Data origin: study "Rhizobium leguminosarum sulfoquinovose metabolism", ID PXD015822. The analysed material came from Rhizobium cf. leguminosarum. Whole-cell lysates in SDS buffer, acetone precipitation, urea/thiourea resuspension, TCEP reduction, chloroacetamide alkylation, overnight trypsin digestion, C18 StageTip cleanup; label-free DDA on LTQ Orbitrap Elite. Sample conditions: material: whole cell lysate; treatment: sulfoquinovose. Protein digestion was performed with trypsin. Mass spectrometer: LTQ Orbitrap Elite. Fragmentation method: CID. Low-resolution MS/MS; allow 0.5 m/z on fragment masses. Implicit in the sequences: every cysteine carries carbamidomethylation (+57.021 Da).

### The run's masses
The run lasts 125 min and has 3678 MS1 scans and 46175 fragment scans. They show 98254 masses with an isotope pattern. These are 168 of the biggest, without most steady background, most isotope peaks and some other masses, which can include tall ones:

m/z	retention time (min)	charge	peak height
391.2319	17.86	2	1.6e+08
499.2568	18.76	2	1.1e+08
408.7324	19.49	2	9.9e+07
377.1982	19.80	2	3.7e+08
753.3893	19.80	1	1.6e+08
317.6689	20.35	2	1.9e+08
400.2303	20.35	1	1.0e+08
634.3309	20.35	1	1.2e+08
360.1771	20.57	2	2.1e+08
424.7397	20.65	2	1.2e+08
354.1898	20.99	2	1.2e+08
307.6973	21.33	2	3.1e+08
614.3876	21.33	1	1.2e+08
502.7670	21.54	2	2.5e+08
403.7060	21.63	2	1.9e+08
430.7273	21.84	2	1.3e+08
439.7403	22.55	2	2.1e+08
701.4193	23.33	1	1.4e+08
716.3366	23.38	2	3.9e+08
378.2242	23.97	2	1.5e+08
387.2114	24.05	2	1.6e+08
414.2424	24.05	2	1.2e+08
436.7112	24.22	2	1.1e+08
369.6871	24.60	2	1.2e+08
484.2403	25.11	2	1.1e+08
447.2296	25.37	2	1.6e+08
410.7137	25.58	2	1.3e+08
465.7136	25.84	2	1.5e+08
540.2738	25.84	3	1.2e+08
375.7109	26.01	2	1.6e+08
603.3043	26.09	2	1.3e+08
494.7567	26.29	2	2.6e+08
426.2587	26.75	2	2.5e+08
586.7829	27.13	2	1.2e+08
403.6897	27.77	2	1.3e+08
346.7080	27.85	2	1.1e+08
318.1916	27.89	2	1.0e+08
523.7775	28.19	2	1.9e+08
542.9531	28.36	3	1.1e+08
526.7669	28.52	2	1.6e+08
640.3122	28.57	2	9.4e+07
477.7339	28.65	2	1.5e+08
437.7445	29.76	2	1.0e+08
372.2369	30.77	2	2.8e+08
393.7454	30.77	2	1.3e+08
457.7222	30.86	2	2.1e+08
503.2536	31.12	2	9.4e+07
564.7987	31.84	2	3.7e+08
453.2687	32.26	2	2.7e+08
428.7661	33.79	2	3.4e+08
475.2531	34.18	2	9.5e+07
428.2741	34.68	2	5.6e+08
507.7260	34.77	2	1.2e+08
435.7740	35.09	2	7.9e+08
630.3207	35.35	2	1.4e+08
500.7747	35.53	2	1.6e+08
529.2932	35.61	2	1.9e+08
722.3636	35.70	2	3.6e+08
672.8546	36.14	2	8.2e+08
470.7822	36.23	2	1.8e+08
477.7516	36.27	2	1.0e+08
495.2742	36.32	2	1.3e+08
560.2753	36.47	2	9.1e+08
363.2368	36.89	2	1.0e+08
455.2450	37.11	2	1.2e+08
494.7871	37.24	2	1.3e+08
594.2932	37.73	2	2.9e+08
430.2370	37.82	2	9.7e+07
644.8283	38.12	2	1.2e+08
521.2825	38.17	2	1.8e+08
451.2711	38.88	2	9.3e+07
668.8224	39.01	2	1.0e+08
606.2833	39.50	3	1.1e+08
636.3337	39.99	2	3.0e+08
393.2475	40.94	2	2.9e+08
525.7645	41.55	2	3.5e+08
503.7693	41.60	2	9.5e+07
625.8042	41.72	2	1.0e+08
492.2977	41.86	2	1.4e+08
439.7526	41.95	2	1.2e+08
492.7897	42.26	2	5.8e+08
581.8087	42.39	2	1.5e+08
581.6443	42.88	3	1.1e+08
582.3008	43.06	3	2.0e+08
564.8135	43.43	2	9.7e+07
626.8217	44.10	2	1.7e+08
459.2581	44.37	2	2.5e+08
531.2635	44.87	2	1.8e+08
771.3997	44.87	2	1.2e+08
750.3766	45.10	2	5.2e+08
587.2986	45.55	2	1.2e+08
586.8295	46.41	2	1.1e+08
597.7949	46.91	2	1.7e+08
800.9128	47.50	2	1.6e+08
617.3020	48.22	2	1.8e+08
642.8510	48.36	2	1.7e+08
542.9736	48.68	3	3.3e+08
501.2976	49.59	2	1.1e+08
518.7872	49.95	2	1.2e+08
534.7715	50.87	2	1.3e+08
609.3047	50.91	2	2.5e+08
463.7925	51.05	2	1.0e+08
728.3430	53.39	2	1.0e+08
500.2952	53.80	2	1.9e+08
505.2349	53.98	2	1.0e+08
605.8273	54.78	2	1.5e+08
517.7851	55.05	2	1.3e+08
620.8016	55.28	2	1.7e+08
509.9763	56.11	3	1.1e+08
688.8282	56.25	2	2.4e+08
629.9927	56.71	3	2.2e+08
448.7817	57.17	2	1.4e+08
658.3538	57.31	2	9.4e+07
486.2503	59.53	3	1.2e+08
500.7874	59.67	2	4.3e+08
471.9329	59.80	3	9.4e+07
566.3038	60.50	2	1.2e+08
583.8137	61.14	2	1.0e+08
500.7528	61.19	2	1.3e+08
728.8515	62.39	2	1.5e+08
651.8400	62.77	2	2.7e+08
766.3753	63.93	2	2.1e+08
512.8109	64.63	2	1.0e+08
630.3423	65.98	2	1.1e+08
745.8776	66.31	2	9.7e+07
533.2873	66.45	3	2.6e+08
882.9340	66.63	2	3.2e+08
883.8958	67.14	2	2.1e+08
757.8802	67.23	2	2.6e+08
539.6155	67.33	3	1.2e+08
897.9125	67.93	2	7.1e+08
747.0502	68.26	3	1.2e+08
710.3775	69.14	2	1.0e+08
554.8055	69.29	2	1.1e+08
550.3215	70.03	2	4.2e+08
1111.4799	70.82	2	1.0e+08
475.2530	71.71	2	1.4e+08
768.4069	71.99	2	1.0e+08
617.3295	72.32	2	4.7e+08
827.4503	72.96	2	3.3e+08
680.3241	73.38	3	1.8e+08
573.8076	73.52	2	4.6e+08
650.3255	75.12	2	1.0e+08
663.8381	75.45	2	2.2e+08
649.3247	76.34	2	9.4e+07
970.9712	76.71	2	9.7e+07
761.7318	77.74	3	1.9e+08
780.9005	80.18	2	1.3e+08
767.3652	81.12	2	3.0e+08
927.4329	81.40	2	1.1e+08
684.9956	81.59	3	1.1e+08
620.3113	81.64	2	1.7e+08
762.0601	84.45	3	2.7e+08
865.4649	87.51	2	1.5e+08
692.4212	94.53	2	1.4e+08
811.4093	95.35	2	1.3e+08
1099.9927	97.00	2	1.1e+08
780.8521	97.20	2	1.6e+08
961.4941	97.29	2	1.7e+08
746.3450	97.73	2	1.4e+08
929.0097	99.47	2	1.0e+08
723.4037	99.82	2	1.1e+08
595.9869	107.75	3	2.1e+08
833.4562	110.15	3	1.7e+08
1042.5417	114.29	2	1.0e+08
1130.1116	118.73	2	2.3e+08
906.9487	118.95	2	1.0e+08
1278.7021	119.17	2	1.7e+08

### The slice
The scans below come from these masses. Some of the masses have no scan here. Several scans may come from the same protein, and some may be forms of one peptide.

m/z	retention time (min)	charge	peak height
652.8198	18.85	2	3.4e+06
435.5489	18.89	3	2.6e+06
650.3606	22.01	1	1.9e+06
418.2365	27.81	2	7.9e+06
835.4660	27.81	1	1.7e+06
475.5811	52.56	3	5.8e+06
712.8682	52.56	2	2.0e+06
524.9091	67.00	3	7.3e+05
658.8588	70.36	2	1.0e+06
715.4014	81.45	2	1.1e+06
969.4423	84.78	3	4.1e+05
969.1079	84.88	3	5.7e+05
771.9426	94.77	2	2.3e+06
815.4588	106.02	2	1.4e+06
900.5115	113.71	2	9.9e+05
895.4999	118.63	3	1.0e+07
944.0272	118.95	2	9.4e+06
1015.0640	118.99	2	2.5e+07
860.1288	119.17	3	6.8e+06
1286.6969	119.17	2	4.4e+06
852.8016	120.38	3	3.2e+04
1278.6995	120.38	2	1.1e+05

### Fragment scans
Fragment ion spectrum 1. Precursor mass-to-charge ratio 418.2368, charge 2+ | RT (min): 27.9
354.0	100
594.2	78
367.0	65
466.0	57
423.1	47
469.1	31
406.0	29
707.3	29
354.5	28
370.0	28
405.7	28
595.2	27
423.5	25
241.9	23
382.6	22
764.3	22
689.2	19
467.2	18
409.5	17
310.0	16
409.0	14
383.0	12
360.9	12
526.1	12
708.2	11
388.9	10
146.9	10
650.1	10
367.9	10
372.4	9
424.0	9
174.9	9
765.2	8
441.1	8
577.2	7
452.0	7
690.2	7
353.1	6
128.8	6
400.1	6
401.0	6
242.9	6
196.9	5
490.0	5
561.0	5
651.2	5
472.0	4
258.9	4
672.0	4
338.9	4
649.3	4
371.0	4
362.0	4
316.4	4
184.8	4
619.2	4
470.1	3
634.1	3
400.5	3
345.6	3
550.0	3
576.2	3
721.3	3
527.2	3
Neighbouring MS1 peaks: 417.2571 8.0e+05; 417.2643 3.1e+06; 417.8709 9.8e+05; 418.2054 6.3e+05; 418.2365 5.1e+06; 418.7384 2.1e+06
What each peak is: 146.9 (y1 +K), 310.0 (y2 +Y), 367.0 (y3 +G), 466.0 (y4 +V), 594.2 (y5 +Q), 707.3 (y6 +L), 354.0 (y6^2+), 764.3 (y7 +G), 382.6 (y7^2+), 241.9 (b3 +AGL), 370.0 (b4 +Q), 469.1 (b5 +V), 526.1 (b6 +G), 689.2 (b7 +Y), 576.2 (y5-H2O), 577.2 (y5-NH3), 353.1 (b4-NH3), 452.0 (b5-NH3), 441.1 (a5), 409.0 (precursor-H2O^2+), 367.9 (y3 iso1), 371.0 (b4 iso1), 467.2 (y4 iso1), 470.1 (b5 iso1), 527.2 (b6 iso1), 595.2 (y5 iso1), 708.2 (y6 iso1), 765.2 (y7 iso1)
Candidate sequences:
1) AGLQVGYK, probability 99%
Protein: Acyloxyacyl hydrolase (HLI17_17455, A0A7Y2R6I2, Rhizobium laguerreae)

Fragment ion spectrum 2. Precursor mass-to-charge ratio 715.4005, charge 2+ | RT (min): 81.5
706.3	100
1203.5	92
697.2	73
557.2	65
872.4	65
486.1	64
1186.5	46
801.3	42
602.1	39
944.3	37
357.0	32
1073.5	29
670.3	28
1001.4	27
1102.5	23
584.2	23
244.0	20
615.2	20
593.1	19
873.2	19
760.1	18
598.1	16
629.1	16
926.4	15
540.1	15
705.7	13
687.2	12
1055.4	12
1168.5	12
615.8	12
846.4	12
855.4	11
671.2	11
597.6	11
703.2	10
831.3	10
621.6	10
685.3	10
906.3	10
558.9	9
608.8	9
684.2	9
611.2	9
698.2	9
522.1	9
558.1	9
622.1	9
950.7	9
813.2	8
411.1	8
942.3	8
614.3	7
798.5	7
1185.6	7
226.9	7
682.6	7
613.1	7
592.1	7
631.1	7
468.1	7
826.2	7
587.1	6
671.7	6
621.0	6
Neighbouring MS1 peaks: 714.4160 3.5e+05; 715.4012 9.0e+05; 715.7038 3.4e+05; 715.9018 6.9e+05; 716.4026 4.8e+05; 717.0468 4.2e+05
What each peak is: 244.0 (y2 +PK), 357.0 (y3 +L), 486.1 (y4 +E), 557.2 (y5 +A), 670.3 (y6 +I), 801.3 (y7 +M), 872.4 (y8 +A), 1001.4 (y9 +E), 1102.5 (y10 +T), 1203.5 (y11 +T), 602.1 (y11^2+), 558.1 (b5), 629.1 (b6 +A), 760.1 (b7 +M), 944.3 (b9 +IA), 1073.5 (b10 +E), 1186.5 (b11 +L), 468.1 (y4-H2O), 411.1 (b4-H2O), 611.2 (b6-H2O), 926.4 (b9-H2O), 1055.4 (b10-H2O), 1168.5 (b11-H2O), 540.1 (b5-H2O or y5-NH3), 855.4 (b8-H2O or y8-NH3), 706.3 (precursor-H2O^2+), 671.2 (y6 iso1)
Candidate sequences:
1) LITTEAMIAELPK, probability 99%
Protein: Chaperonin GroEL (groEL, B5ZRD6, Rhizobium leguminosarum)

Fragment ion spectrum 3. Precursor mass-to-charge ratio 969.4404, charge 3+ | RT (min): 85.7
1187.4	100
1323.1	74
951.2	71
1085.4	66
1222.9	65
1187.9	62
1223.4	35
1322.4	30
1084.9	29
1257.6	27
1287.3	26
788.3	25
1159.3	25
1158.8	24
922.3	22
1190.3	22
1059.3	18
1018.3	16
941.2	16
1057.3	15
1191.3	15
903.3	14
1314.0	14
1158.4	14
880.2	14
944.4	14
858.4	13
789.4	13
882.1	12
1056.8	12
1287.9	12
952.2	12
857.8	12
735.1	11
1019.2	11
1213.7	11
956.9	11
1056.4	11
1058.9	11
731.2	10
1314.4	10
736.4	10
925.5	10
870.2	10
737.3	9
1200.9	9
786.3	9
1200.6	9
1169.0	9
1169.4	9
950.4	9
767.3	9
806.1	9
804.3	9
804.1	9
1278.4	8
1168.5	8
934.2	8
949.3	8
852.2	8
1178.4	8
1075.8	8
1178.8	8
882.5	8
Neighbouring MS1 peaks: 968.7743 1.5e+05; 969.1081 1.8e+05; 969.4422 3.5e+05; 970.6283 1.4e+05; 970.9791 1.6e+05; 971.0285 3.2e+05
What each peak is: 731.2 (y6), 788.3 (y7 +G), 903.3 (y8 +D), 1018.3 (y9 +D), 1190.3 (y11 +GD), 1056.4 (y20^2+), 1085.4 (y21^2+ +G), 1158.4 (y22^2+ +F), 1187.4 (y23^2+ +G), 1222.9 (y24^2+ +A), 1322.4 (y26^2+ +AE), 882.5 (y26^3+), 736.4 (b7), 949.3 (b10 +GGV), 857.8 (b17^2+), 1058.9 (b21^2+), 1200.6 (b24^2+ +GPE), 789.4 (y7 iso1), 1019.2 (y9 iso1), 1191.3 (y11 iso1)
Candidate sequences:
1) LFAEAGFGGVIHTGDLEGDDDGPELGCR selected as M+2, probability 99%
Protein: Acyloxyacyl hydrolase (HLI17_17455, A0A7Y2R6I2, Rhizobium laguerreae)

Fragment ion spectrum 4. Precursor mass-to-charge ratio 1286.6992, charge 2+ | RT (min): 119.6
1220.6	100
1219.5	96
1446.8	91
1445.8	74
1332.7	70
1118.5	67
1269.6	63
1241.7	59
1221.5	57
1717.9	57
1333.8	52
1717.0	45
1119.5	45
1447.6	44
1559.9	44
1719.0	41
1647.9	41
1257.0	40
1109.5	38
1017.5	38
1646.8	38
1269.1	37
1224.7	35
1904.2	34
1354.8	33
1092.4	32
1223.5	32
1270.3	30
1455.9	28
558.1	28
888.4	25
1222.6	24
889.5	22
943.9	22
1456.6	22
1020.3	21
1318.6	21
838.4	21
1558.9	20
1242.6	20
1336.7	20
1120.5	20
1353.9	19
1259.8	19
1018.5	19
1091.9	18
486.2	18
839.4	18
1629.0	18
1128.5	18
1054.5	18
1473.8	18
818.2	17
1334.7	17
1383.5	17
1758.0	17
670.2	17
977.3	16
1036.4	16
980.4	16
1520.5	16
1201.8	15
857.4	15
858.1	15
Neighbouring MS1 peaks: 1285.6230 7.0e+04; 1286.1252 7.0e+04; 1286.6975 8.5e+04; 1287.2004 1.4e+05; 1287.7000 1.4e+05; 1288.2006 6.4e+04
What each peak is: 486.2 (y4), 888.4 (y8), 1017.5 (y9 +E), 1118.5 (y10 +T), 1219.5 (y11 +T), 1332.7 (y12 +I), 1445.8 (y13 +L), 1558.9 (y14 +L), 1717.0 (y16 +AS), 670.2 (b7), 1353.9 (b14), 838.4 (b9-H2O), 1336.7 (b14-NH3), 1018.5 (y9 iso1), 1119.5 (y10 iso1), 1333.8 (y12 iso1), 1717.9 (y16 iso1)
Candidate sequences:
1) TALQNAASVASLLITTEAM[+15.9949]IAELPK, probability 90%
Protein: Chaperonin GroEL (groEL, B5ZRD6, Rhizobium leguminosarum)

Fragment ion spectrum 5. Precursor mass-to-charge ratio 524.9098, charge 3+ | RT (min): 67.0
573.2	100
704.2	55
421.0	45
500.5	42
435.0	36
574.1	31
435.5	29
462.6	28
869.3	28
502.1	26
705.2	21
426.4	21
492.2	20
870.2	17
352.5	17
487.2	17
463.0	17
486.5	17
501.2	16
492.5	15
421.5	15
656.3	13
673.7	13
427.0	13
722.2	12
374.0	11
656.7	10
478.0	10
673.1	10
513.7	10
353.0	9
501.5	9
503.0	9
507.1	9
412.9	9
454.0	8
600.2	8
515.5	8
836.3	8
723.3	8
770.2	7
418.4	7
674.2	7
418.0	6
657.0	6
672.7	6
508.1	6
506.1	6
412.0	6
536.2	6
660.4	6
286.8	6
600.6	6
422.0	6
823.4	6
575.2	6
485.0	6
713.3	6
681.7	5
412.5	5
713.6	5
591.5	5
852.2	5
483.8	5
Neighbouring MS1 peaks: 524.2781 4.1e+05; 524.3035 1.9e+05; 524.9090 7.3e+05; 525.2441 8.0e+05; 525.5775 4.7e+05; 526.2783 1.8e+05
What each peak is: 374.0 (y3 +FAH), 502.1 (y4 +Q), 573.2 (y5 +A), 704.2 (y6 +M), 352.5 (y6^2+), 656.7 (y11^2+), 713.3 (y12^2+ +N), 770.2 (b6), 869.3 (b7 +V), 435.0 (b7^2+), 500.5 (b8^2+ +M), 536.2 (b9^2+ +A), 600.2 (b10^2+ +Q), 673.7 (b11^2+ +F), 503.0 (y4 iso1), 574.1 (y5 iso1), 705.2 (y6 iso1), 870.2 (b7 iso1)
Candidate sequences:
1) FNAHWNVMAQFAH, probability 99%
Protein: Acyloxyacyl hydrolase (HLI17_17455, A0A7Y2R6I2, Rhizobium laguerreae)

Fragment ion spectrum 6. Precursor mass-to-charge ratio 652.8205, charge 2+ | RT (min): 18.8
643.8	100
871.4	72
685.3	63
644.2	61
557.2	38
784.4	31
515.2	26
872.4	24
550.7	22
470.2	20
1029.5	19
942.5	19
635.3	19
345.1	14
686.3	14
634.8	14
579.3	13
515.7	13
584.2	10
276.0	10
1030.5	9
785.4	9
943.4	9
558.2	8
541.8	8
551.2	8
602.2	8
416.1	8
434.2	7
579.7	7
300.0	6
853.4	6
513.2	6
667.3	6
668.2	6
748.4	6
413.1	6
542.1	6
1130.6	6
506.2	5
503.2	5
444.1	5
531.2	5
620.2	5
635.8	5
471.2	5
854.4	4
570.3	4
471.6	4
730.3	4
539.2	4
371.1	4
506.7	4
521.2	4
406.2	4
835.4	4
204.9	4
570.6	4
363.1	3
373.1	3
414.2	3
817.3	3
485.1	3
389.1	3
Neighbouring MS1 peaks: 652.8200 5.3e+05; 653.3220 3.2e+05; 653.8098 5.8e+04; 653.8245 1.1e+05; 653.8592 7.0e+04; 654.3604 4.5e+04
What each peak is: 413.1 (y3 +HTR), 470.2 (y4 +G), 557.2 (y5 +S), 685.3 (y6 +Q), 784.4 (y7 +V), 871.4 (y8 +S), 942.5 (y9 +A), 550.7 (y11^2+ +AS), 579.3 (y12^2+ +G), 204.9 (b2 +FG), 363.1 (b4 +AS), 434.2 (b5 +A), 521.2 (b6 +S), 620.2 (b7 +V), 748.4 (b8 +Q), 835.4 (b9 +S), 1130.6 (b12 +GHT), 539.2 (y5-H2O), 667.3 (y6-H2O), 853.4 (y8-H2O), 345.1 (b4-H2O), 416.1 (b5-H2O), 503.2 (b6-H2O), 602.2 (b7-H2O), 730.3 (b8-H2O), 817.3 (b9-H2O), 406.2 (a5), 276.0 (y2 or b3), 515.2 (y10^2+ or b11^2+), 1029.5 (y10 or b11), 643.8 (precursor-H2O^2+), 471.2 (y4 iso1), 558.2 (y5 iso1), 686.3 (y6 iso1), 785.4 (y7 iso1), 872.4 (y8 iso1), 943.4 (y9 iso1)
Candidate sequences:
1) FGASASVQSGHTR, probability 99%
Protein: Acyloxyacyl hydrolase (HLI17_17455, A0A7Y2R6I2, Rhizobium laguerreae)

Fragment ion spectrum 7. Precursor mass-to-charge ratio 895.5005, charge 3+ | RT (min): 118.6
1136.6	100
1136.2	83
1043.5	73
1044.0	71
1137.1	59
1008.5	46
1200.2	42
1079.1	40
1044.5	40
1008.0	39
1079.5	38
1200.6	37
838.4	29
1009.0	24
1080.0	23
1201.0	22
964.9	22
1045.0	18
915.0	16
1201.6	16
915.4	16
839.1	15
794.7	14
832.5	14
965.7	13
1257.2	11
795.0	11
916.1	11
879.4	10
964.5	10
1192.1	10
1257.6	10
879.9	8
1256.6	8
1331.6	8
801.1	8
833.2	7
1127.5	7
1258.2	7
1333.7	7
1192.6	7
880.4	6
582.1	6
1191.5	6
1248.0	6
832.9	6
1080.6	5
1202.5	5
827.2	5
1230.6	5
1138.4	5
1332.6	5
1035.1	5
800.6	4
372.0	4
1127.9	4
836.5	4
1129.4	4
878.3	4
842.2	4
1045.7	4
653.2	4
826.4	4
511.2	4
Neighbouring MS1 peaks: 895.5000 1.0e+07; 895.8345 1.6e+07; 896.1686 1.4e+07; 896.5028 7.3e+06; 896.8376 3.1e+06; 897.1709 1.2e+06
What each peak is: 1230.6 (y11), 1331.6 (y12 +T), 879.4 (y16^2+), 915.0 (y17^2+ +A), 964.9 (y18^2+ +V), 1008.5 (y19^2+ +S), 1043.5 (y20^2+ +A), 1079.1 (y21^2+ +A), 1136.6 (y22^2+ +N), 1200.2 (y23^2+ +Q), 800.6 (y23^3+), 1257.2 (y24^2+ +L), 1127.5 (b12), 511.2 (b5-NH3), 838.4 (b9-H2O or y24^3+), 1332.6 (y12 iso1)
Candidate sequences:
1) TALQNAASVASLLITTEAMIAELPKK, probability 99%
Protein: Chaperonin GroEL (groEL, B5ZRD6, Rhizobium leguminosarum)

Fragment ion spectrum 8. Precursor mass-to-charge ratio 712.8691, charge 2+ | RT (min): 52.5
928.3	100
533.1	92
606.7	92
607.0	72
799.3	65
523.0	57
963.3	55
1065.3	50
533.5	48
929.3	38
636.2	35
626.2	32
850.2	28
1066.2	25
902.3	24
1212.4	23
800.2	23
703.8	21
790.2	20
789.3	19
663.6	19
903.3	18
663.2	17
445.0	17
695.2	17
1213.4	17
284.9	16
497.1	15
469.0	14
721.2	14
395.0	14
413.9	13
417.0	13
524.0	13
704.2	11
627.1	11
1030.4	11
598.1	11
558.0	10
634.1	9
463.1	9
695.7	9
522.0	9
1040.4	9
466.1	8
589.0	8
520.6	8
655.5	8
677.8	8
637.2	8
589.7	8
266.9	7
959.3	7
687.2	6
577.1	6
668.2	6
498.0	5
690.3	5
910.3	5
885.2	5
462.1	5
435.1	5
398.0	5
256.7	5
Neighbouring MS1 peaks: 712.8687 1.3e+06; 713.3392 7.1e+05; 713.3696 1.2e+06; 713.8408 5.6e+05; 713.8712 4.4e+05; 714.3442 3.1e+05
What each peak is: 395.0 (y3 +GYR), 466.1 (y4 +A), 523.0 (y5 +G), 636.2 (y6 +L), 799.3 (y7 +Y), 928.3 (y8 +E), 1065.3 (y9 +H), 533.1 (y9^2+), 1212.4 (y10 +F), 606.7 (y10^2+), 663.2 (y11^2+ +L), 497.1 (b4), 626.2 (b5 +E), 789.3 (b6 +Y), 902.3 (b7 +L), 959.3 (b8 +G), 1030.4 (b9 +A), 910.3 (y8-H2O), 469.0 (a4), 703.8 (precursor-H2O^2+), 498.0 (b4 iso1), 524.0 (y5 iso1), 627.1 (b5 iso1), 637.2 (y6 iso1), 800.2 (y7 iso1), 903.3 (b7 iso1), 929.3 (y8 iso1), 1066.2 (y9 iso1), 1213.4 (y10 iso1)
Candidate sequences:
1) VLFHEYLGAGYR, probability 99%
Protein: Acyloxyacyl hydrolase (HLI17_17455, A0A7Y2R6I2, Rhizobium laguerreae)

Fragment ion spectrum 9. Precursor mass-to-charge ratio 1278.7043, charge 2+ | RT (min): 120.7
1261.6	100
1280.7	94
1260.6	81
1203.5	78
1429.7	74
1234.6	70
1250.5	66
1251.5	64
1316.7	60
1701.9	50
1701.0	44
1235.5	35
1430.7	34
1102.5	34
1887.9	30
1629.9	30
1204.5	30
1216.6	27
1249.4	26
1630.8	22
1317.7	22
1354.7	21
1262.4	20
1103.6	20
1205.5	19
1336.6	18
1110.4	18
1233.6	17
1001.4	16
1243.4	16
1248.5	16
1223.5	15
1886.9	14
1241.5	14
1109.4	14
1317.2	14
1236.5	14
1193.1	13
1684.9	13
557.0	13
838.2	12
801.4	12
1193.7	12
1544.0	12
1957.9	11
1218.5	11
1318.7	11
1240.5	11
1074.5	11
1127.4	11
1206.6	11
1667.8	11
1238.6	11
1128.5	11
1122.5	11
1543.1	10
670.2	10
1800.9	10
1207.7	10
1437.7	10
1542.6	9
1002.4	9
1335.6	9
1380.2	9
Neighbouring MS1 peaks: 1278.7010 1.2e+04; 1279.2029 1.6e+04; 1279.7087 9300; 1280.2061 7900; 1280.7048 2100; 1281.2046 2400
Compared with scan 4, this peptide measures about 15.99 Da lighter. Moved by the same mass: that scan's y9 to 1001.4, y10 to 1102.5, y11 to 1203.5, y12 to 1316.7, y13 to 1429.7.
What each peak is: 801.4 (y7), 1001.4 (y9 +EA), 1102.5 (y10 +T), 1203.5 (y11 +T), 1316.7 (y12 +I), 1429.7 (y13 +L), 1629.9 (y15 +SL), 1701.0 (y16 +A), 1957.9 (y19 +ASV), 1193.1 (y23^2+), 1684.9 (b17), 1886.9 (b19 +AM), 1437.7 (b15-NH3), 1667.8 (b17-NH3), 670.2 (b7 or y6), 1002.4 (y9 iso1), 1103.6 (y10 iso1), 1204.5 (y11 iso1), 1430.7 (y13 iso1), 1630.8 (y15 iso1), 1701.9 (y16 iso1)
Candidate sequences:
1) TALQNAASVASLLITTEAMIAELPK, probability 99%
Protein: Chaperonin GroEL (groEL, B5ZRD6, Rhizobium leguminosarum)

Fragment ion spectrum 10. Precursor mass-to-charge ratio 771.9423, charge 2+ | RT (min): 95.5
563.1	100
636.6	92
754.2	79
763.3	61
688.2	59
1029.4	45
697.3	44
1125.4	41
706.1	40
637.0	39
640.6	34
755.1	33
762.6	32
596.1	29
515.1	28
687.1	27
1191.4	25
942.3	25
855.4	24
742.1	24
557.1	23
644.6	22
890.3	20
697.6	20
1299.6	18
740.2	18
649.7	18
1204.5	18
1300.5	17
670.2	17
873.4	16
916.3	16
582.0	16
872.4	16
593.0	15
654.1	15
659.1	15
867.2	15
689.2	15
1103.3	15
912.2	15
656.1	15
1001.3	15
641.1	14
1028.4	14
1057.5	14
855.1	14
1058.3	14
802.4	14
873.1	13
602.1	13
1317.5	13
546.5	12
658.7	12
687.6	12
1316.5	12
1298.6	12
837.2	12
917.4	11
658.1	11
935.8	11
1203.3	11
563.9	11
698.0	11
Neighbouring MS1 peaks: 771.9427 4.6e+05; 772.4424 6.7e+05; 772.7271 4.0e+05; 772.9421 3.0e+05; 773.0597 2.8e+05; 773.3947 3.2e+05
Relative to scan 2, this peptide measures about 113.08 Da heavier. Recurring here: that scan's y5, y6, y8, y9 and y11. Shifted by that mass, divided by the ion's charge: scan 2's b7 to 873.4 (b8 here), b9 to 1057.5 (b10 here), b11 to 1299.6 (b12 here), y11^2+ to 658.7 (y12^2+ here).
What each peak is: 557.1 (y5), 670.2 (y6 +I), 872.4 (y8 +AM), 1001.3 (y9 +E), 1203.3 (y11 +TT), 1316.5 (y12 +I), 658.7 (y12^2+), 873.4 (b8), 1057.5 (b10 +IA), 1299.6 (b12 +EL), 1298.6 (y12-H2O), 855.4 (b8-H2O or y8-NH3), 763.3 (precursor-H2O^2+), 1300.5 (b12 iso1)
Candidate sequences:
1) LLITTEAMIAELPK, probability 98%
Protein: Chaperonin GroEL (groEL, B5ZRD6, Rhizobium leguminosarum)

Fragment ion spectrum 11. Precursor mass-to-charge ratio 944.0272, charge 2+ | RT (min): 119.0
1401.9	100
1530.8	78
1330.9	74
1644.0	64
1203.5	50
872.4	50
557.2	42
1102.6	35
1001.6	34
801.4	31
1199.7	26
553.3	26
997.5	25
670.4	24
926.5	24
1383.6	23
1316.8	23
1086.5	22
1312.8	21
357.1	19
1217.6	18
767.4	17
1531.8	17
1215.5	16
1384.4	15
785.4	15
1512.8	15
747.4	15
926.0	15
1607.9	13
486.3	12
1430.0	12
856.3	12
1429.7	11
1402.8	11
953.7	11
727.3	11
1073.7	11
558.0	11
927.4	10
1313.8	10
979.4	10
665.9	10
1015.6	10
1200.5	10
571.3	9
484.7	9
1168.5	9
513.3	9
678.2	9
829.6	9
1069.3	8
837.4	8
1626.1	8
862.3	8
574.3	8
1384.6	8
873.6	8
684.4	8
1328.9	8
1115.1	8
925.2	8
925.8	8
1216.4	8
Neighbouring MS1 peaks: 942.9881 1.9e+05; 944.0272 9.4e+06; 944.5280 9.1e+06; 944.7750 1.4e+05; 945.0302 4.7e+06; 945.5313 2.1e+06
Relative to scan 10, the neutral mass is about 344.17 Da heavier. The peaks in common include scan 10's y5, y6, y8, y9, y11 and y12. Shifted by that mass: scan 10's b8 to 1217.6 (b12 here), b10 to 1401.9 (b14 here), b12 to 1644.0 (b16 here).
What each peak is: 357.1 (y3 +LPK), 486.3 (y4 +E), 557.2 (y5 +A), 670.4 (y6 +I), 801.4 (y7 +M), 872.4 (y8 +A), 1001.6 (y9 +E), 1102.6 (y10 +T), 1203.5 (y11 +T), 1316.8 (y12 +I), 1430.0 (y13 +L), 571.3 (b6), 684.4 (b7 +I), 785.4 (b8 +T), 1015.6 (b10 +TE), 1086.5 (b11 +A), 1217.6 (b12 +M), 1330.9 (b13 +I), 1401.9 (b14 +A), 1530.8 (b15 +E), 1644.0 (b16 +L), 553.3 (b6-H2O), 767.4 (b8-H2O), 997.5 (b10-H2O), 1199.7 (b12-H2O), 1312.8 (b13-H2O), 1383.6 (b14-H2O), 1512.8 (b15-H2O), 873.6 (y8 iso1), 1313.8 (b13-H2O iso1), 1402.8 (b14 iso1), 1531.8 (b15 iso1)
Candidate sequences:
1) SVASLLITTEAMIAELPK, probability 99%
Protein: Chaperonin GroEL (groEL, B5ZRD6, Rhizobium leguminosarum)

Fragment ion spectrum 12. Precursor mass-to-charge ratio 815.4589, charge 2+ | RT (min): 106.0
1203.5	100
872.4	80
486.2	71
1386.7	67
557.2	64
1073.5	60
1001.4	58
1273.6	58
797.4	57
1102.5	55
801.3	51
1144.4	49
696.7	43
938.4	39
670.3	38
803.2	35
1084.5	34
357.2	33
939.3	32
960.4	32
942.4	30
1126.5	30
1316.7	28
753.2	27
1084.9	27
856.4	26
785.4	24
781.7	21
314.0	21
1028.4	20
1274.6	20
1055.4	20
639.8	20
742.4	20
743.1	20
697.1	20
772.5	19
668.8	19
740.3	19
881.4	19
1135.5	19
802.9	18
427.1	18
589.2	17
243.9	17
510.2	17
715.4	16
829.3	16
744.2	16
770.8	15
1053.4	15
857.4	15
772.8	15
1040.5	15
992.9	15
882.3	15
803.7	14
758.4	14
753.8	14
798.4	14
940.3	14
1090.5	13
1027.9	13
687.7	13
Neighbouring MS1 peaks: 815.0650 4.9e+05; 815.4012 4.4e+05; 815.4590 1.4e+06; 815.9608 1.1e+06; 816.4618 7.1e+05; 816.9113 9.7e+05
Against scan 10, the neutral mass is about 87.03 Da heavier. The peaks in common include scan 10's y5, y6, y8, y9, y11 and y12. Shifted by that mass: scan 10's b8 to 960.4 (b9 here), b10 to 1144.4 (b11 here), b12 to 1386.7 (b13 here).
What each peak is: 243.9 (y2 +PK), 357.2 (y3 +L), 486.2 (y4 +E), 557.2 (y5 +A), 670.3 (y6 +I), 801.3 (y7 +M), 872.4 (y8 +A), 1001.4 (y9 +E), 1102.5 (y10 +T), 1203.5 (y11 +T), 1316.7 (y12 +I), 715.4 (y13^2+ +L), 314.0 (b3 +SLL), 427.1 (b4 +I), 758.4 (b7 +TTE), 829.3 (b8 +A), 960.4 (b9 +M), 1073.5 (b10 +I), 1144.4 (b11 +A), 1273.6 (b12 +E), 1386.7 (b13 +L), 510.2 (b5-H2O), 740.3 (b7-H2O), 942.4 (b9-H2O), 1055.4 (b10-H2O), 1126.5 (b11-H2O), 1274.6 (b12 iso1)
Candidate sequences:
1) SLLITTEAMIAELPK, probability 99%
Protein: Chaperonin GroEL (groEL, B5ZRD6, Rhizobium leguminosarum)

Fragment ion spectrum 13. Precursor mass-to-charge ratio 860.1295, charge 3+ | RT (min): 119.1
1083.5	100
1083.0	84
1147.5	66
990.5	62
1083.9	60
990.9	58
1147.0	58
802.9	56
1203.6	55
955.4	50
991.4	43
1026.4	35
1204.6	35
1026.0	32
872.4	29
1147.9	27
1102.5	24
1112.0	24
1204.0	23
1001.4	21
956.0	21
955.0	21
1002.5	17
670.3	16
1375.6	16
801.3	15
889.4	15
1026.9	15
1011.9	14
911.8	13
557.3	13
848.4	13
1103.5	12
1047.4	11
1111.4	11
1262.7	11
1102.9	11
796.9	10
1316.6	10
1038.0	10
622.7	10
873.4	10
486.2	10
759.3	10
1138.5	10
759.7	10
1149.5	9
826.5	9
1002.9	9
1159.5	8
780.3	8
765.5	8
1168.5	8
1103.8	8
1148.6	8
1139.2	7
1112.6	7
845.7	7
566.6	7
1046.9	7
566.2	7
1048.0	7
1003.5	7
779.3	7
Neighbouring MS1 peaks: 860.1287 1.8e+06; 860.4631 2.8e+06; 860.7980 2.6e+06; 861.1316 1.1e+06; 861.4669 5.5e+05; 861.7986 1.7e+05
What each peak is: none
Candidate sequences: unknown

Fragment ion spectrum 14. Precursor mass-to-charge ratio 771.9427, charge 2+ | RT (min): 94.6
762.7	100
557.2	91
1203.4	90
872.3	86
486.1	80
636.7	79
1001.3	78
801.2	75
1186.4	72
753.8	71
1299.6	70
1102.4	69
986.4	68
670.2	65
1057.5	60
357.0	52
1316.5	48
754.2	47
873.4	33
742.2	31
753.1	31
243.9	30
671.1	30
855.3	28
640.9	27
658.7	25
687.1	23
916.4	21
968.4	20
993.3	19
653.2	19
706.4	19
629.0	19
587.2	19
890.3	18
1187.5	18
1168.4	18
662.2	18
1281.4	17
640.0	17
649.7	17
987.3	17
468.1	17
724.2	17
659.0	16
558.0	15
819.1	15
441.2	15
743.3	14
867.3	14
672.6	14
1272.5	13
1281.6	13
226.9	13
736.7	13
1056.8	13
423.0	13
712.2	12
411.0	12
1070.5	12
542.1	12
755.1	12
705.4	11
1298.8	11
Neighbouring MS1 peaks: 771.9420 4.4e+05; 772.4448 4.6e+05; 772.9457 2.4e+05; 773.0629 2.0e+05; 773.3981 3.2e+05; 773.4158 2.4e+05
The same precursor as scan 10. Recurring here: that scan's b12, y5, y6, y8, y9, y11, y12 and y12^2+.
What each peak is: 243.9 (y2 +PK), 357.0 (y3 +L), 486.1 (y4 +E), 557.2 (y5 +A), 670.2 (y6 +I), 801.2 (y7 +M), 872.3 (y8 +A), 1001.3 (y9 +E), 1102.4 (y10 +T), 1203.4 (y11 +T), 1316.5 (y12 +I), 658.7 (y12^2+), 441.2 (b4), 542.1 (b5 +T), 742.2 (b7 +EA), 986.4 (b9 +MI), 1057.5 (b10 +A), 1186.4 (b11 +E), 1299.6 (b12 +L), 468.1 (y4-H2O), 706.4 (y13-H2O^2+), 423.0 (b4-H2O), 724.2 (b7-H2O), 968.4 (b9-H2O), 1168.4 (b11-H2O), 226.9 (b2 or y2-NH3), 653.2 (b6-H2O or y6-NH3), 855.3 (b8-H2O or y8-NH3), 762.7 (precursor-H2O^2+), 558.0 (y5 iso1), 743.3 (b7 iso1), 987.3 (b9 iso1), 1187.5 (b11 iso1)
Candidate sequences:
1) LLITTEAMIAELPK, probability 99%
Protein: Chaperonin GroEL (groEL, B5ZRD6, Rhizobium leguminosarum)

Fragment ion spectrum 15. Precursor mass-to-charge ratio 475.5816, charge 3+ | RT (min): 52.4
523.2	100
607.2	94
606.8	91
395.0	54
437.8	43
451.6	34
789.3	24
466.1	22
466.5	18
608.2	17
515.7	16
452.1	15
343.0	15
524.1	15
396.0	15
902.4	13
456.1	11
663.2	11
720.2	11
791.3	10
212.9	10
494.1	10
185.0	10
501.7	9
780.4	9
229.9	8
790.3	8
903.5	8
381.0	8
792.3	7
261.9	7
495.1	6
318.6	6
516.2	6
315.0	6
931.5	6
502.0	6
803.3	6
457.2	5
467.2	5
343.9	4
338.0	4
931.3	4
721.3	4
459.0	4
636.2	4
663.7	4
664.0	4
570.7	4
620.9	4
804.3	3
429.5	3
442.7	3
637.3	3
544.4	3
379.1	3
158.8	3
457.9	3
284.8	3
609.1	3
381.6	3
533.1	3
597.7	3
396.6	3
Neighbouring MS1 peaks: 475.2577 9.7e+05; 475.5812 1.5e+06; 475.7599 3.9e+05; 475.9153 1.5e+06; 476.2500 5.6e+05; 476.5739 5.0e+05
Same neutral mass as scan 8, in a different charge state and at about the same time. The peaks in common include scan 8's b6, b7, y3, y4, y5, y6, y9^2+ and y11^2+.
What each peak is: 338.0 (y2 +YR), 395.0 (y3 +G), 466.1 (y4 +A), 523.2 (y5 +G), 636.2 (y6 +L), 318.6 (y6^2+), 533.1 (y9^2+ +HEY), 607.2 (y10^2+ +F), 663.2 (y11^2+ +L), 789.3 (b6), 902.4 (b7 +L), 451.6 (b7^2+), 515.7 (b9^2+ +GA), 544.4 (b10^2+ +G), 185.0 (a2), 456.1 (y8-NH3^2+ or y8-H2O^2+), 396.0 (y3 iso1), 524.1 (y5 iso1), 790.3 (b6 iso1), 903.5 (b7 iso1)
Candidate sequences:
1) VLFHEYLGAGYR, probability 99%
Protein: Acyloxyacyl hydrolase (HLI17_17455, A0A7Y2R6I2, Rhizobium laguerreae)

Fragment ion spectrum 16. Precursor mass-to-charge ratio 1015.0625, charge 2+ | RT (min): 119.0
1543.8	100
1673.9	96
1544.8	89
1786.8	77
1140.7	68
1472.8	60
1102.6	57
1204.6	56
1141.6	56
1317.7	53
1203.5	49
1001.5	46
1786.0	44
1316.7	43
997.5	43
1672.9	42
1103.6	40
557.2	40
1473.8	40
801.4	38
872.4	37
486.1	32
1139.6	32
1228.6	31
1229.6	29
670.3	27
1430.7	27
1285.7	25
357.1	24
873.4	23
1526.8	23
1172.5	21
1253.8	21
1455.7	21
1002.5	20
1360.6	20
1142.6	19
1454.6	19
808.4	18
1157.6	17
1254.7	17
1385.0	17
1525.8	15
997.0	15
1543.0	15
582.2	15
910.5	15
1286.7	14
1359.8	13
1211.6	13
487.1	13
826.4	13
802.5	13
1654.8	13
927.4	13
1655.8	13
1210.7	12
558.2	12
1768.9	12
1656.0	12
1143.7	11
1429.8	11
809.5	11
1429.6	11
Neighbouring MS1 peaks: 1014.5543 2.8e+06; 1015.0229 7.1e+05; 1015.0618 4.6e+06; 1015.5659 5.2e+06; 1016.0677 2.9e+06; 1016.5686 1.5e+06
Against scan 11, the neutral mass is about 142.07 Da heavier. Shared peaks include scan 11's y6, y7, y8, y9, y10, y11, y12 and y13. Shifted by that mass: scan 11's b7 to 826.4 (b9 here), b8 to 927.4 (b10 here), b10 to 1157.6 (b12 here), b11 to 1228.6 (b13 here), b12 to 1359.8 (b14 here).
What each peak is: 357.1 (y3 +LPK), 486.1 (y4 +E), 557.2 (y5 +A), 670.3 (y6 +I), 801.4 (y7 +M), 872.4 (y8 +A), 1001.5 (y9 +E), 1102.6 (y10 +T), 1203.5 (y11 +T), 1316.7 (y12 +I), 1429.8 (y13 +L), 1543.0 (y14 +L), 826.4 (b9), 927.4 (b10 +T), 1157.6 (b12 +TE), 1228.6 (b13 +A), 1359.8 (b14 +M), 1472.8 (b15 +I), 1543.8 (b16 +A), 1672.9 (b17 +E), 1786.0 (b18 +L), 582.2 (b7-H2O), 808.4 (b9-H2O), 1139.6 (b12-H2O), 1210.7 (b13-H2O), 1454.6 (b15-H2O), 1654.8 (b17-H2O), 1525.8 (b16-H2O or y14-NH3), 558.2 (y5 iso1), 802.5 (y7 iso1), 809.5 (b9-H2O iso1), 873.4 (y8 iso1), 1002.5 (y9 iso1), 1103.6 (y10 iso1), 1229.6 (b13 iso1), 1473.8 (b15 iso1), 1544.8 (b16 iso1), 1655.8 (b17-H2O iso1)
Candidate sequences:
1) AASVASLLITTEAMIAELPK, probability 99%
Protein: Chaperonin GroEL (groEL, B5ZRD6, Rhizobium leguminosarum)

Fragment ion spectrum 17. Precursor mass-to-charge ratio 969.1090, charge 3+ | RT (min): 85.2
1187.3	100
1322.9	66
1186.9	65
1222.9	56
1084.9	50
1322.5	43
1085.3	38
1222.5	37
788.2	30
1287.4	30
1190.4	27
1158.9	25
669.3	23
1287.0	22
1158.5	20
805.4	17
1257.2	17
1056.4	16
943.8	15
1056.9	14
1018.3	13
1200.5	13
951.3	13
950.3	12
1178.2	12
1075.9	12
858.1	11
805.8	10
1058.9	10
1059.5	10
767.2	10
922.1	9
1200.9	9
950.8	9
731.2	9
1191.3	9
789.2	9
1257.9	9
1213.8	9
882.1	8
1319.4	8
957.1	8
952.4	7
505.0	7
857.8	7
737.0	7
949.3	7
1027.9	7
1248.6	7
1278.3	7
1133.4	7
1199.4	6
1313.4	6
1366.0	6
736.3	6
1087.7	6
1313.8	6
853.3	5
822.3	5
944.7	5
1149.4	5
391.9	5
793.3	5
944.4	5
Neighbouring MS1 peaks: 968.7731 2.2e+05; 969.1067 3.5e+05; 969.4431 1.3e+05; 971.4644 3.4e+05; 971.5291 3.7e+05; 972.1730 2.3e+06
What each peak is: 391.9 (y3 +GCR), 505.0 (y4 +L), 731.2 (y6 +PE), 788.2 (y7 +G), 1018.3 (y9 +DD), 1133.4 (y10 +D), 1190.4 (y11 +G), 1319.4 (y12 +E), 853.3 (y16^2+), 922.1 (y17^2+ +H), 1027.9 (y19^2+ +VI), 1056.4 (y20^2+ +G), 1084.9 (y21^2+ +G), 1158.9 (y22^2+ +F), 1187.3 (y23^2+ +G), 1222.9 (y24^2+ +A), 1287.4 (y25^2+ +E), 1322.9 (y26^2+ +A), 882.1 (y26^3+), 736.3 (b7), 949.3 (b10 +GGV), 1199.4 (b12 +IH), 737.0 (b15^2+ +TGD), 858.1 (b17^2+ +LE), 943.8 (b19^2+ +GD), 1058.9 (b21^2+ +DD), 1087.7 (b22^2+ +G), 1200.5 (b24^2+ +PE), 1257.2 (b25^2+ +L), 1075.9 (y21-H2O^2+), 1149.4 (y22-H2O^2+), 1313.4 (y26-H2O^2+), 822.3 (a9), 789.2 (y7 iso1), 1191.3 (y11 iso1)
Candidate sequences:
1) LFAEAGFGGVIHTGDLEGDDDGPELGCR selected as M+1, probability 99%
Protein: Acyloxyacyl hydrolase (HLI17_17455, A0A7Y2R6I2, Rhizobium laguerreae)

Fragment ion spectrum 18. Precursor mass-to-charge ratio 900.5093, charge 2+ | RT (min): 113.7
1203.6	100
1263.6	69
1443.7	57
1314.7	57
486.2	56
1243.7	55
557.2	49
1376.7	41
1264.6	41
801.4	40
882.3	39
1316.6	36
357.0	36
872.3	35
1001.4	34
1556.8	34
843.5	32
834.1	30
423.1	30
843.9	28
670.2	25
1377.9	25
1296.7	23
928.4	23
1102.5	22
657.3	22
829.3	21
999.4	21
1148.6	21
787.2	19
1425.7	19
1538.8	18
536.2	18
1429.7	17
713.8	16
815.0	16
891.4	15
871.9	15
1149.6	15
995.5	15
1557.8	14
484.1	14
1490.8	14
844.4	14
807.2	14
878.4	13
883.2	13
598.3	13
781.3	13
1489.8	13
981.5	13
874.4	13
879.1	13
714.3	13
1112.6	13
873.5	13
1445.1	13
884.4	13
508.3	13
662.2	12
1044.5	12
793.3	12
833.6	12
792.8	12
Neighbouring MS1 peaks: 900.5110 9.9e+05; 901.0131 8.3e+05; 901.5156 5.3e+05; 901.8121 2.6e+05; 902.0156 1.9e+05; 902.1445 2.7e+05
Against scan 11, this peptide measures about 87.04 Da lighter. Shared peaks include that scan's y5, y7, y8, y9, y10, y11, y12 and y13. Moved by the same mass: scan 11's b6 to 484.1 (b5 here), b10 to 928.4 (b9 here), b11 to 999.4 (b10 here), b13 to 1243.7 (b12 here), b14 to 1314.7 (b13 here).
What each peak is: 357.0 (y3 +LPK), 486.2 (y4 +E), 557.2 (y5 +A), 801.4 (y7 +MI), 872.3 (y8 +A), 1001.4 (y9 +E), 1102.5 (y10 +T), 1203.6 (y11 +T), 1316.6 (y12 +I), 1429.7 (y13 +L), 484.1 (b5), 928.4 (b9), 999.4 (b10 +A), 1243.7 (b12 +MI), 1314.7 (b13 +A), 1443.7 (b14 +E), 1556.8 (b15 +L), 981.5 (b10-H2O), 1112.6 (b11-H2O), 1296.7 (b13-H2O), 1425.7 (b14-H2O), 1538.8 (b15-H2O), 891.4 (precursor-H2O^2+), 873.5 (y8 iso1), 1557.8 (b15 iso1)
Candidate sequences:
1) VASLLITTEAMIAELPK, probability 99%
Protein: Chaperonin GroEL (groEL, B5ZRD6, Rhizobium leguminosarum)

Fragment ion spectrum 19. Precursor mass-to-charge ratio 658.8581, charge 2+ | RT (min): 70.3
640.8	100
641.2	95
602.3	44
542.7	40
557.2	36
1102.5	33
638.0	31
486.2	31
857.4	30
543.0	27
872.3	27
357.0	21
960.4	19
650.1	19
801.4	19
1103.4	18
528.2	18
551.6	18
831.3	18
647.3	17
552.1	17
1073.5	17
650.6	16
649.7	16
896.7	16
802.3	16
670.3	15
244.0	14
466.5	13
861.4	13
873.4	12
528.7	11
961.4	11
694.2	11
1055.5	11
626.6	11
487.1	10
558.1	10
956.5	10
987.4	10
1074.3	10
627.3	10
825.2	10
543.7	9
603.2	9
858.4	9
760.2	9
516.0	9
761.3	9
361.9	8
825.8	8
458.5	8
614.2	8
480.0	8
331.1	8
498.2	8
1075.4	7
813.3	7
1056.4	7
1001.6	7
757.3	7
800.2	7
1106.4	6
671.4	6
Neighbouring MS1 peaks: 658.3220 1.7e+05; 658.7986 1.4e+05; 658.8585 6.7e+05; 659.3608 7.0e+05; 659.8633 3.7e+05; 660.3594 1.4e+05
Against scan 2, the neutral mass is about 113.08 Da lighter. Recurring here: that scan's y4, y5, y6, y7, y8, y9, y10 and y11^2+. Moved by the same mass: scan 2's b6 to 516.0 (b5 here), b7 to 647.3 (b6 here), b9 to 831.3 (b8 here), b10 to 960.4 (b9 here), b11 to 1073.5 (b10 here).
What each peak is: 244.0 (y2 +PK), 357.0 (y3 +L), 486.2 (y4 +E), 557.2 (y5 +A), 670.3 (y6 +I), 801.4 (y7 +M), 872.3 (y8 +A), 1001.6 (y9 +E), 1102.5 (y10 +T), 602.3 (y11^2+ +T), 516.0 (b5), 647.3 (b6 +M), 760.2 (b7 +I), 831.3 (b8 +A), 960.4 (b9 +E), 1073.5 (b10 +L), 542.7 (y10-H2O^2+), 498.2 (b5-H2O), 813.3 (b8-H2O), 1055.5 (b10-H2O), 649.7 (precursor-H2O^2+), 487.1 (y4 iso1), 558.1 (y5 iso1), 671.4 (y6 iso1), 873.4 (y8 iso1), 961.4 (b9 iso1), 1056.4 (b10-H2O iso1), 1074.3 (b10 iso1), 1103.4 (y10 iso1)
Candidate sequences:
1) ITTEAMIAELPK, probability 99%
Protein: Chaperonin GroEL (groEL, B5ZRD6, Rhizobium leguminosarum)

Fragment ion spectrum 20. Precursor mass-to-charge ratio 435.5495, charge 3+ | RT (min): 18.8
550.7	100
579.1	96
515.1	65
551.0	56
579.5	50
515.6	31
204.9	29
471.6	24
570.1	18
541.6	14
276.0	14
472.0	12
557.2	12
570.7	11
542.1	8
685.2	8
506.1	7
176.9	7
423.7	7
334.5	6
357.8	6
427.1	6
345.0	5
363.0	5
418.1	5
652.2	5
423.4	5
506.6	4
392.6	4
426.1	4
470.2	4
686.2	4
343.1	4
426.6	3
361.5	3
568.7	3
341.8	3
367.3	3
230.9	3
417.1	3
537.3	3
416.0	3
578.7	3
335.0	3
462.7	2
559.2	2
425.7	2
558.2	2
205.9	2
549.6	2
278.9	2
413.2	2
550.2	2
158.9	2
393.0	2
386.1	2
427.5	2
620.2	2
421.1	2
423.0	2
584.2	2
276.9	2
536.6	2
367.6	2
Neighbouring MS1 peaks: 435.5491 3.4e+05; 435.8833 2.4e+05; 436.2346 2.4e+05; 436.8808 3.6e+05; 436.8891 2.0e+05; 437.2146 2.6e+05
Same neutral mass as scan 6, in a different charge state and at about the same time. Shared peaks include that scan's b4, b7, y3, y4, y5, y6, y11^2+ and y12^2+.
What each peak is: 413.2 (y3 +HTR), 470.2 (y4 +G), 557.2 (y5 +S), 685.2 (y6 +Q), 392.6 (y7^2+ +V), 471.6 (y9^2+ +AS), 550.7 (y11^2+ +AS), 579.1 (y12^2+ +G), 204.9 (b2 +FG), 363.0 (b4 +AS), 620.2 (b7 +ASV), 541.6 (y11-H2O^2+), 570.1 (y12-H2O^2+), 345.0 (b4-H2O), 416.0 (b5-H2O), 276.0 (y2 or b3), 515.1 (y10^2+ or b11^2+), 558.2 (y5 iso1), 686.2 (y6 iso1)
Candidate sequences:
1) FGASASVQSGHTR, probability 99%
Protein: Acyloxyacyl hydrolase (HLI17_17455, A0A7Y2R6I2, Rhizobium laguerreae)

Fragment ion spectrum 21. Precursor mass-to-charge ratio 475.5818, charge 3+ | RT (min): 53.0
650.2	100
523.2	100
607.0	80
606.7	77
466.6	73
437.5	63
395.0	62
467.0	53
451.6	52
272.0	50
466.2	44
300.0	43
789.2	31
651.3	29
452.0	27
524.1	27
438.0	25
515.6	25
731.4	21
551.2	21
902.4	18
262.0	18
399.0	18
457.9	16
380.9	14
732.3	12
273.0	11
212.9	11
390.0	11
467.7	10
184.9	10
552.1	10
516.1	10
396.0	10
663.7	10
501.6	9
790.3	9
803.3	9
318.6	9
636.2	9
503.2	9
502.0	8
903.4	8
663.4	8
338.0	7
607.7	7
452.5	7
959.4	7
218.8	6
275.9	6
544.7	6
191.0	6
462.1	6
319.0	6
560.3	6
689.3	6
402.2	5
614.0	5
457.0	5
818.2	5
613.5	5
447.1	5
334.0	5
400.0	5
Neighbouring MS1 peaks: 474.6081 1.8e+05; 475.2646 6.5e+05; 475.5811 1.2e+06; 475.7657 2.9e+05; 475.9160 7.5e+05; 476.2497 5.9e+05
Same neutral mass as scan 8, in a different charge state and at about the same time. Shared peaks include scan 8's b6, b7, b8, y3, y4, y5, y6 and y10^2+.
What each peak is: 338.0 (y2 +YR), 395.0 (y3 +G), 466.2 (y4 +A), 523.2 (y5 +G), 636.2 (y6 +L), 318.6 (y6^2+), 607.0 (y10^2+), 663.7 (y11^2+ +L), 212.9 (b2 +VL), 789.2 (b6), 902.4 (b7 +L), 451.6 (b7^2+), 959.4 (b8 +G), 515.6 (b9^2+ +A), 396.0 (y3 iso1), 524.1 (y5 iso1), 790.3 (b6 iso1), 903.4 (b7 iso1)
Candidate sequences:
1) VLFHEYLGAGYR, probability 99%
Protein: Acyloxyacyl hydrolase (HLI17_17455, A0A7Y2R6I2, Rhizobium laguerreae)

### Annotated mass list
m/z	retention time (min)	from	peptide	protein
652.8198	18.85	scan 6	FGASASVQSGHTR	Acyloxyacyl hydrolase (A0A7Y2R6I2)
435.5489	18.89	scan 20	FGASASVQSGHTR	Acyloxyacyl hydrolase (A0A7Y2R6I2)
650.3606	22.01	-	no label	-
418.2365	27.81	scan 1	AGLQVGYK	Acyloxyacyl hydrolase (A0A7Y2R6I2)
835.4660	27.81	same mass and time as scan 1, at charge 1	AGLQVGYK	Acyloxyacyl hydrolase (A0A7Y2R6I2)
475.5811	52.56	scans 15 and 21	VLFHEYLGAGYR	Acyloxyacyl hydrolase (A0A7Y2R6I2)
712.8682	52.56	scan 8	VLFHEYLGAGYR	Acyloxyacyl hydrolase (A0A7Y2R6I2)
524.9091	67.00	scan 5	FNAHWNVMAQFAH	Acyloxyacyl hydrolase (A0A7Y2R6I2)
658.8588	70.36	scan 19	ITTEAMIAELPK	groEL
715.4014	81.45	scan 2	LITTEAMIAELPK	groEL
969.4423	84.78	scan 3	LFAEAGFGGVIHTGDLEGDDDGPELGCR selected as M+2	Acyloxyacyl hydrolase (A0A7Y2R6I2)
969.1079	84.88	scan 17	LFAEAGFGGVIHTGDLEGDDDGPELGCR selected as M+1	Acyloxyacyl hydrolase (A0A7Y2R6I2)
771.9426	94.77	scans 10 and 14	LLITTEAMIAELPK	groEL
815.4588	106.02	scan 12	SLLITTEAMIAELPK	groEL
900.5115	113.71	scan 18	VASLLITTEAMIAELPK	groEL
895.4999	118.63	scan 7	TALQNAASVASLLITTEAMIAELPKK	groEL
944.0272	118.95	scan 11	SVASLLITTEAMIAELPK	groEL
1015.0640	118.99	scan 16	AASVASLLITTEAMIAELPK	groEL
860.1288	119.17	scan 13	no label	-
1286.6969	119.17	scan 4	TALQNAASVASLLITTEAM[+15.9949]IAELPK	groEL
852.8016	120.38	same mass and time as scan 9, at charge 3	TALQNAASVASLLITTEAMIAELPK	groEL
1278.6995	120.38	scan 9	TALQNAASVASLLITTEAMIAELPK	groEL

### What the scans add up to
- Scans 1, 3, 5, 6, 8, 15, 17, 20 and 21: 5 peptides of Acyloxyacyl hydrolase (HLI17_17455, A0A7Y2R6I2, Rhizobium laguerreae). These scans cover residues 37-49, 110-162 and 179-186 of its 187 residues.
- Scans 2, 4, 7, 9, 10, 11, 12, 14, 16, 18 and 19: 9 peptides of Chaperonin GroEL (groEL, B5ZRD6, Rhizobium leguminosarum). These scans cover residues 502-527 of its 547 residues.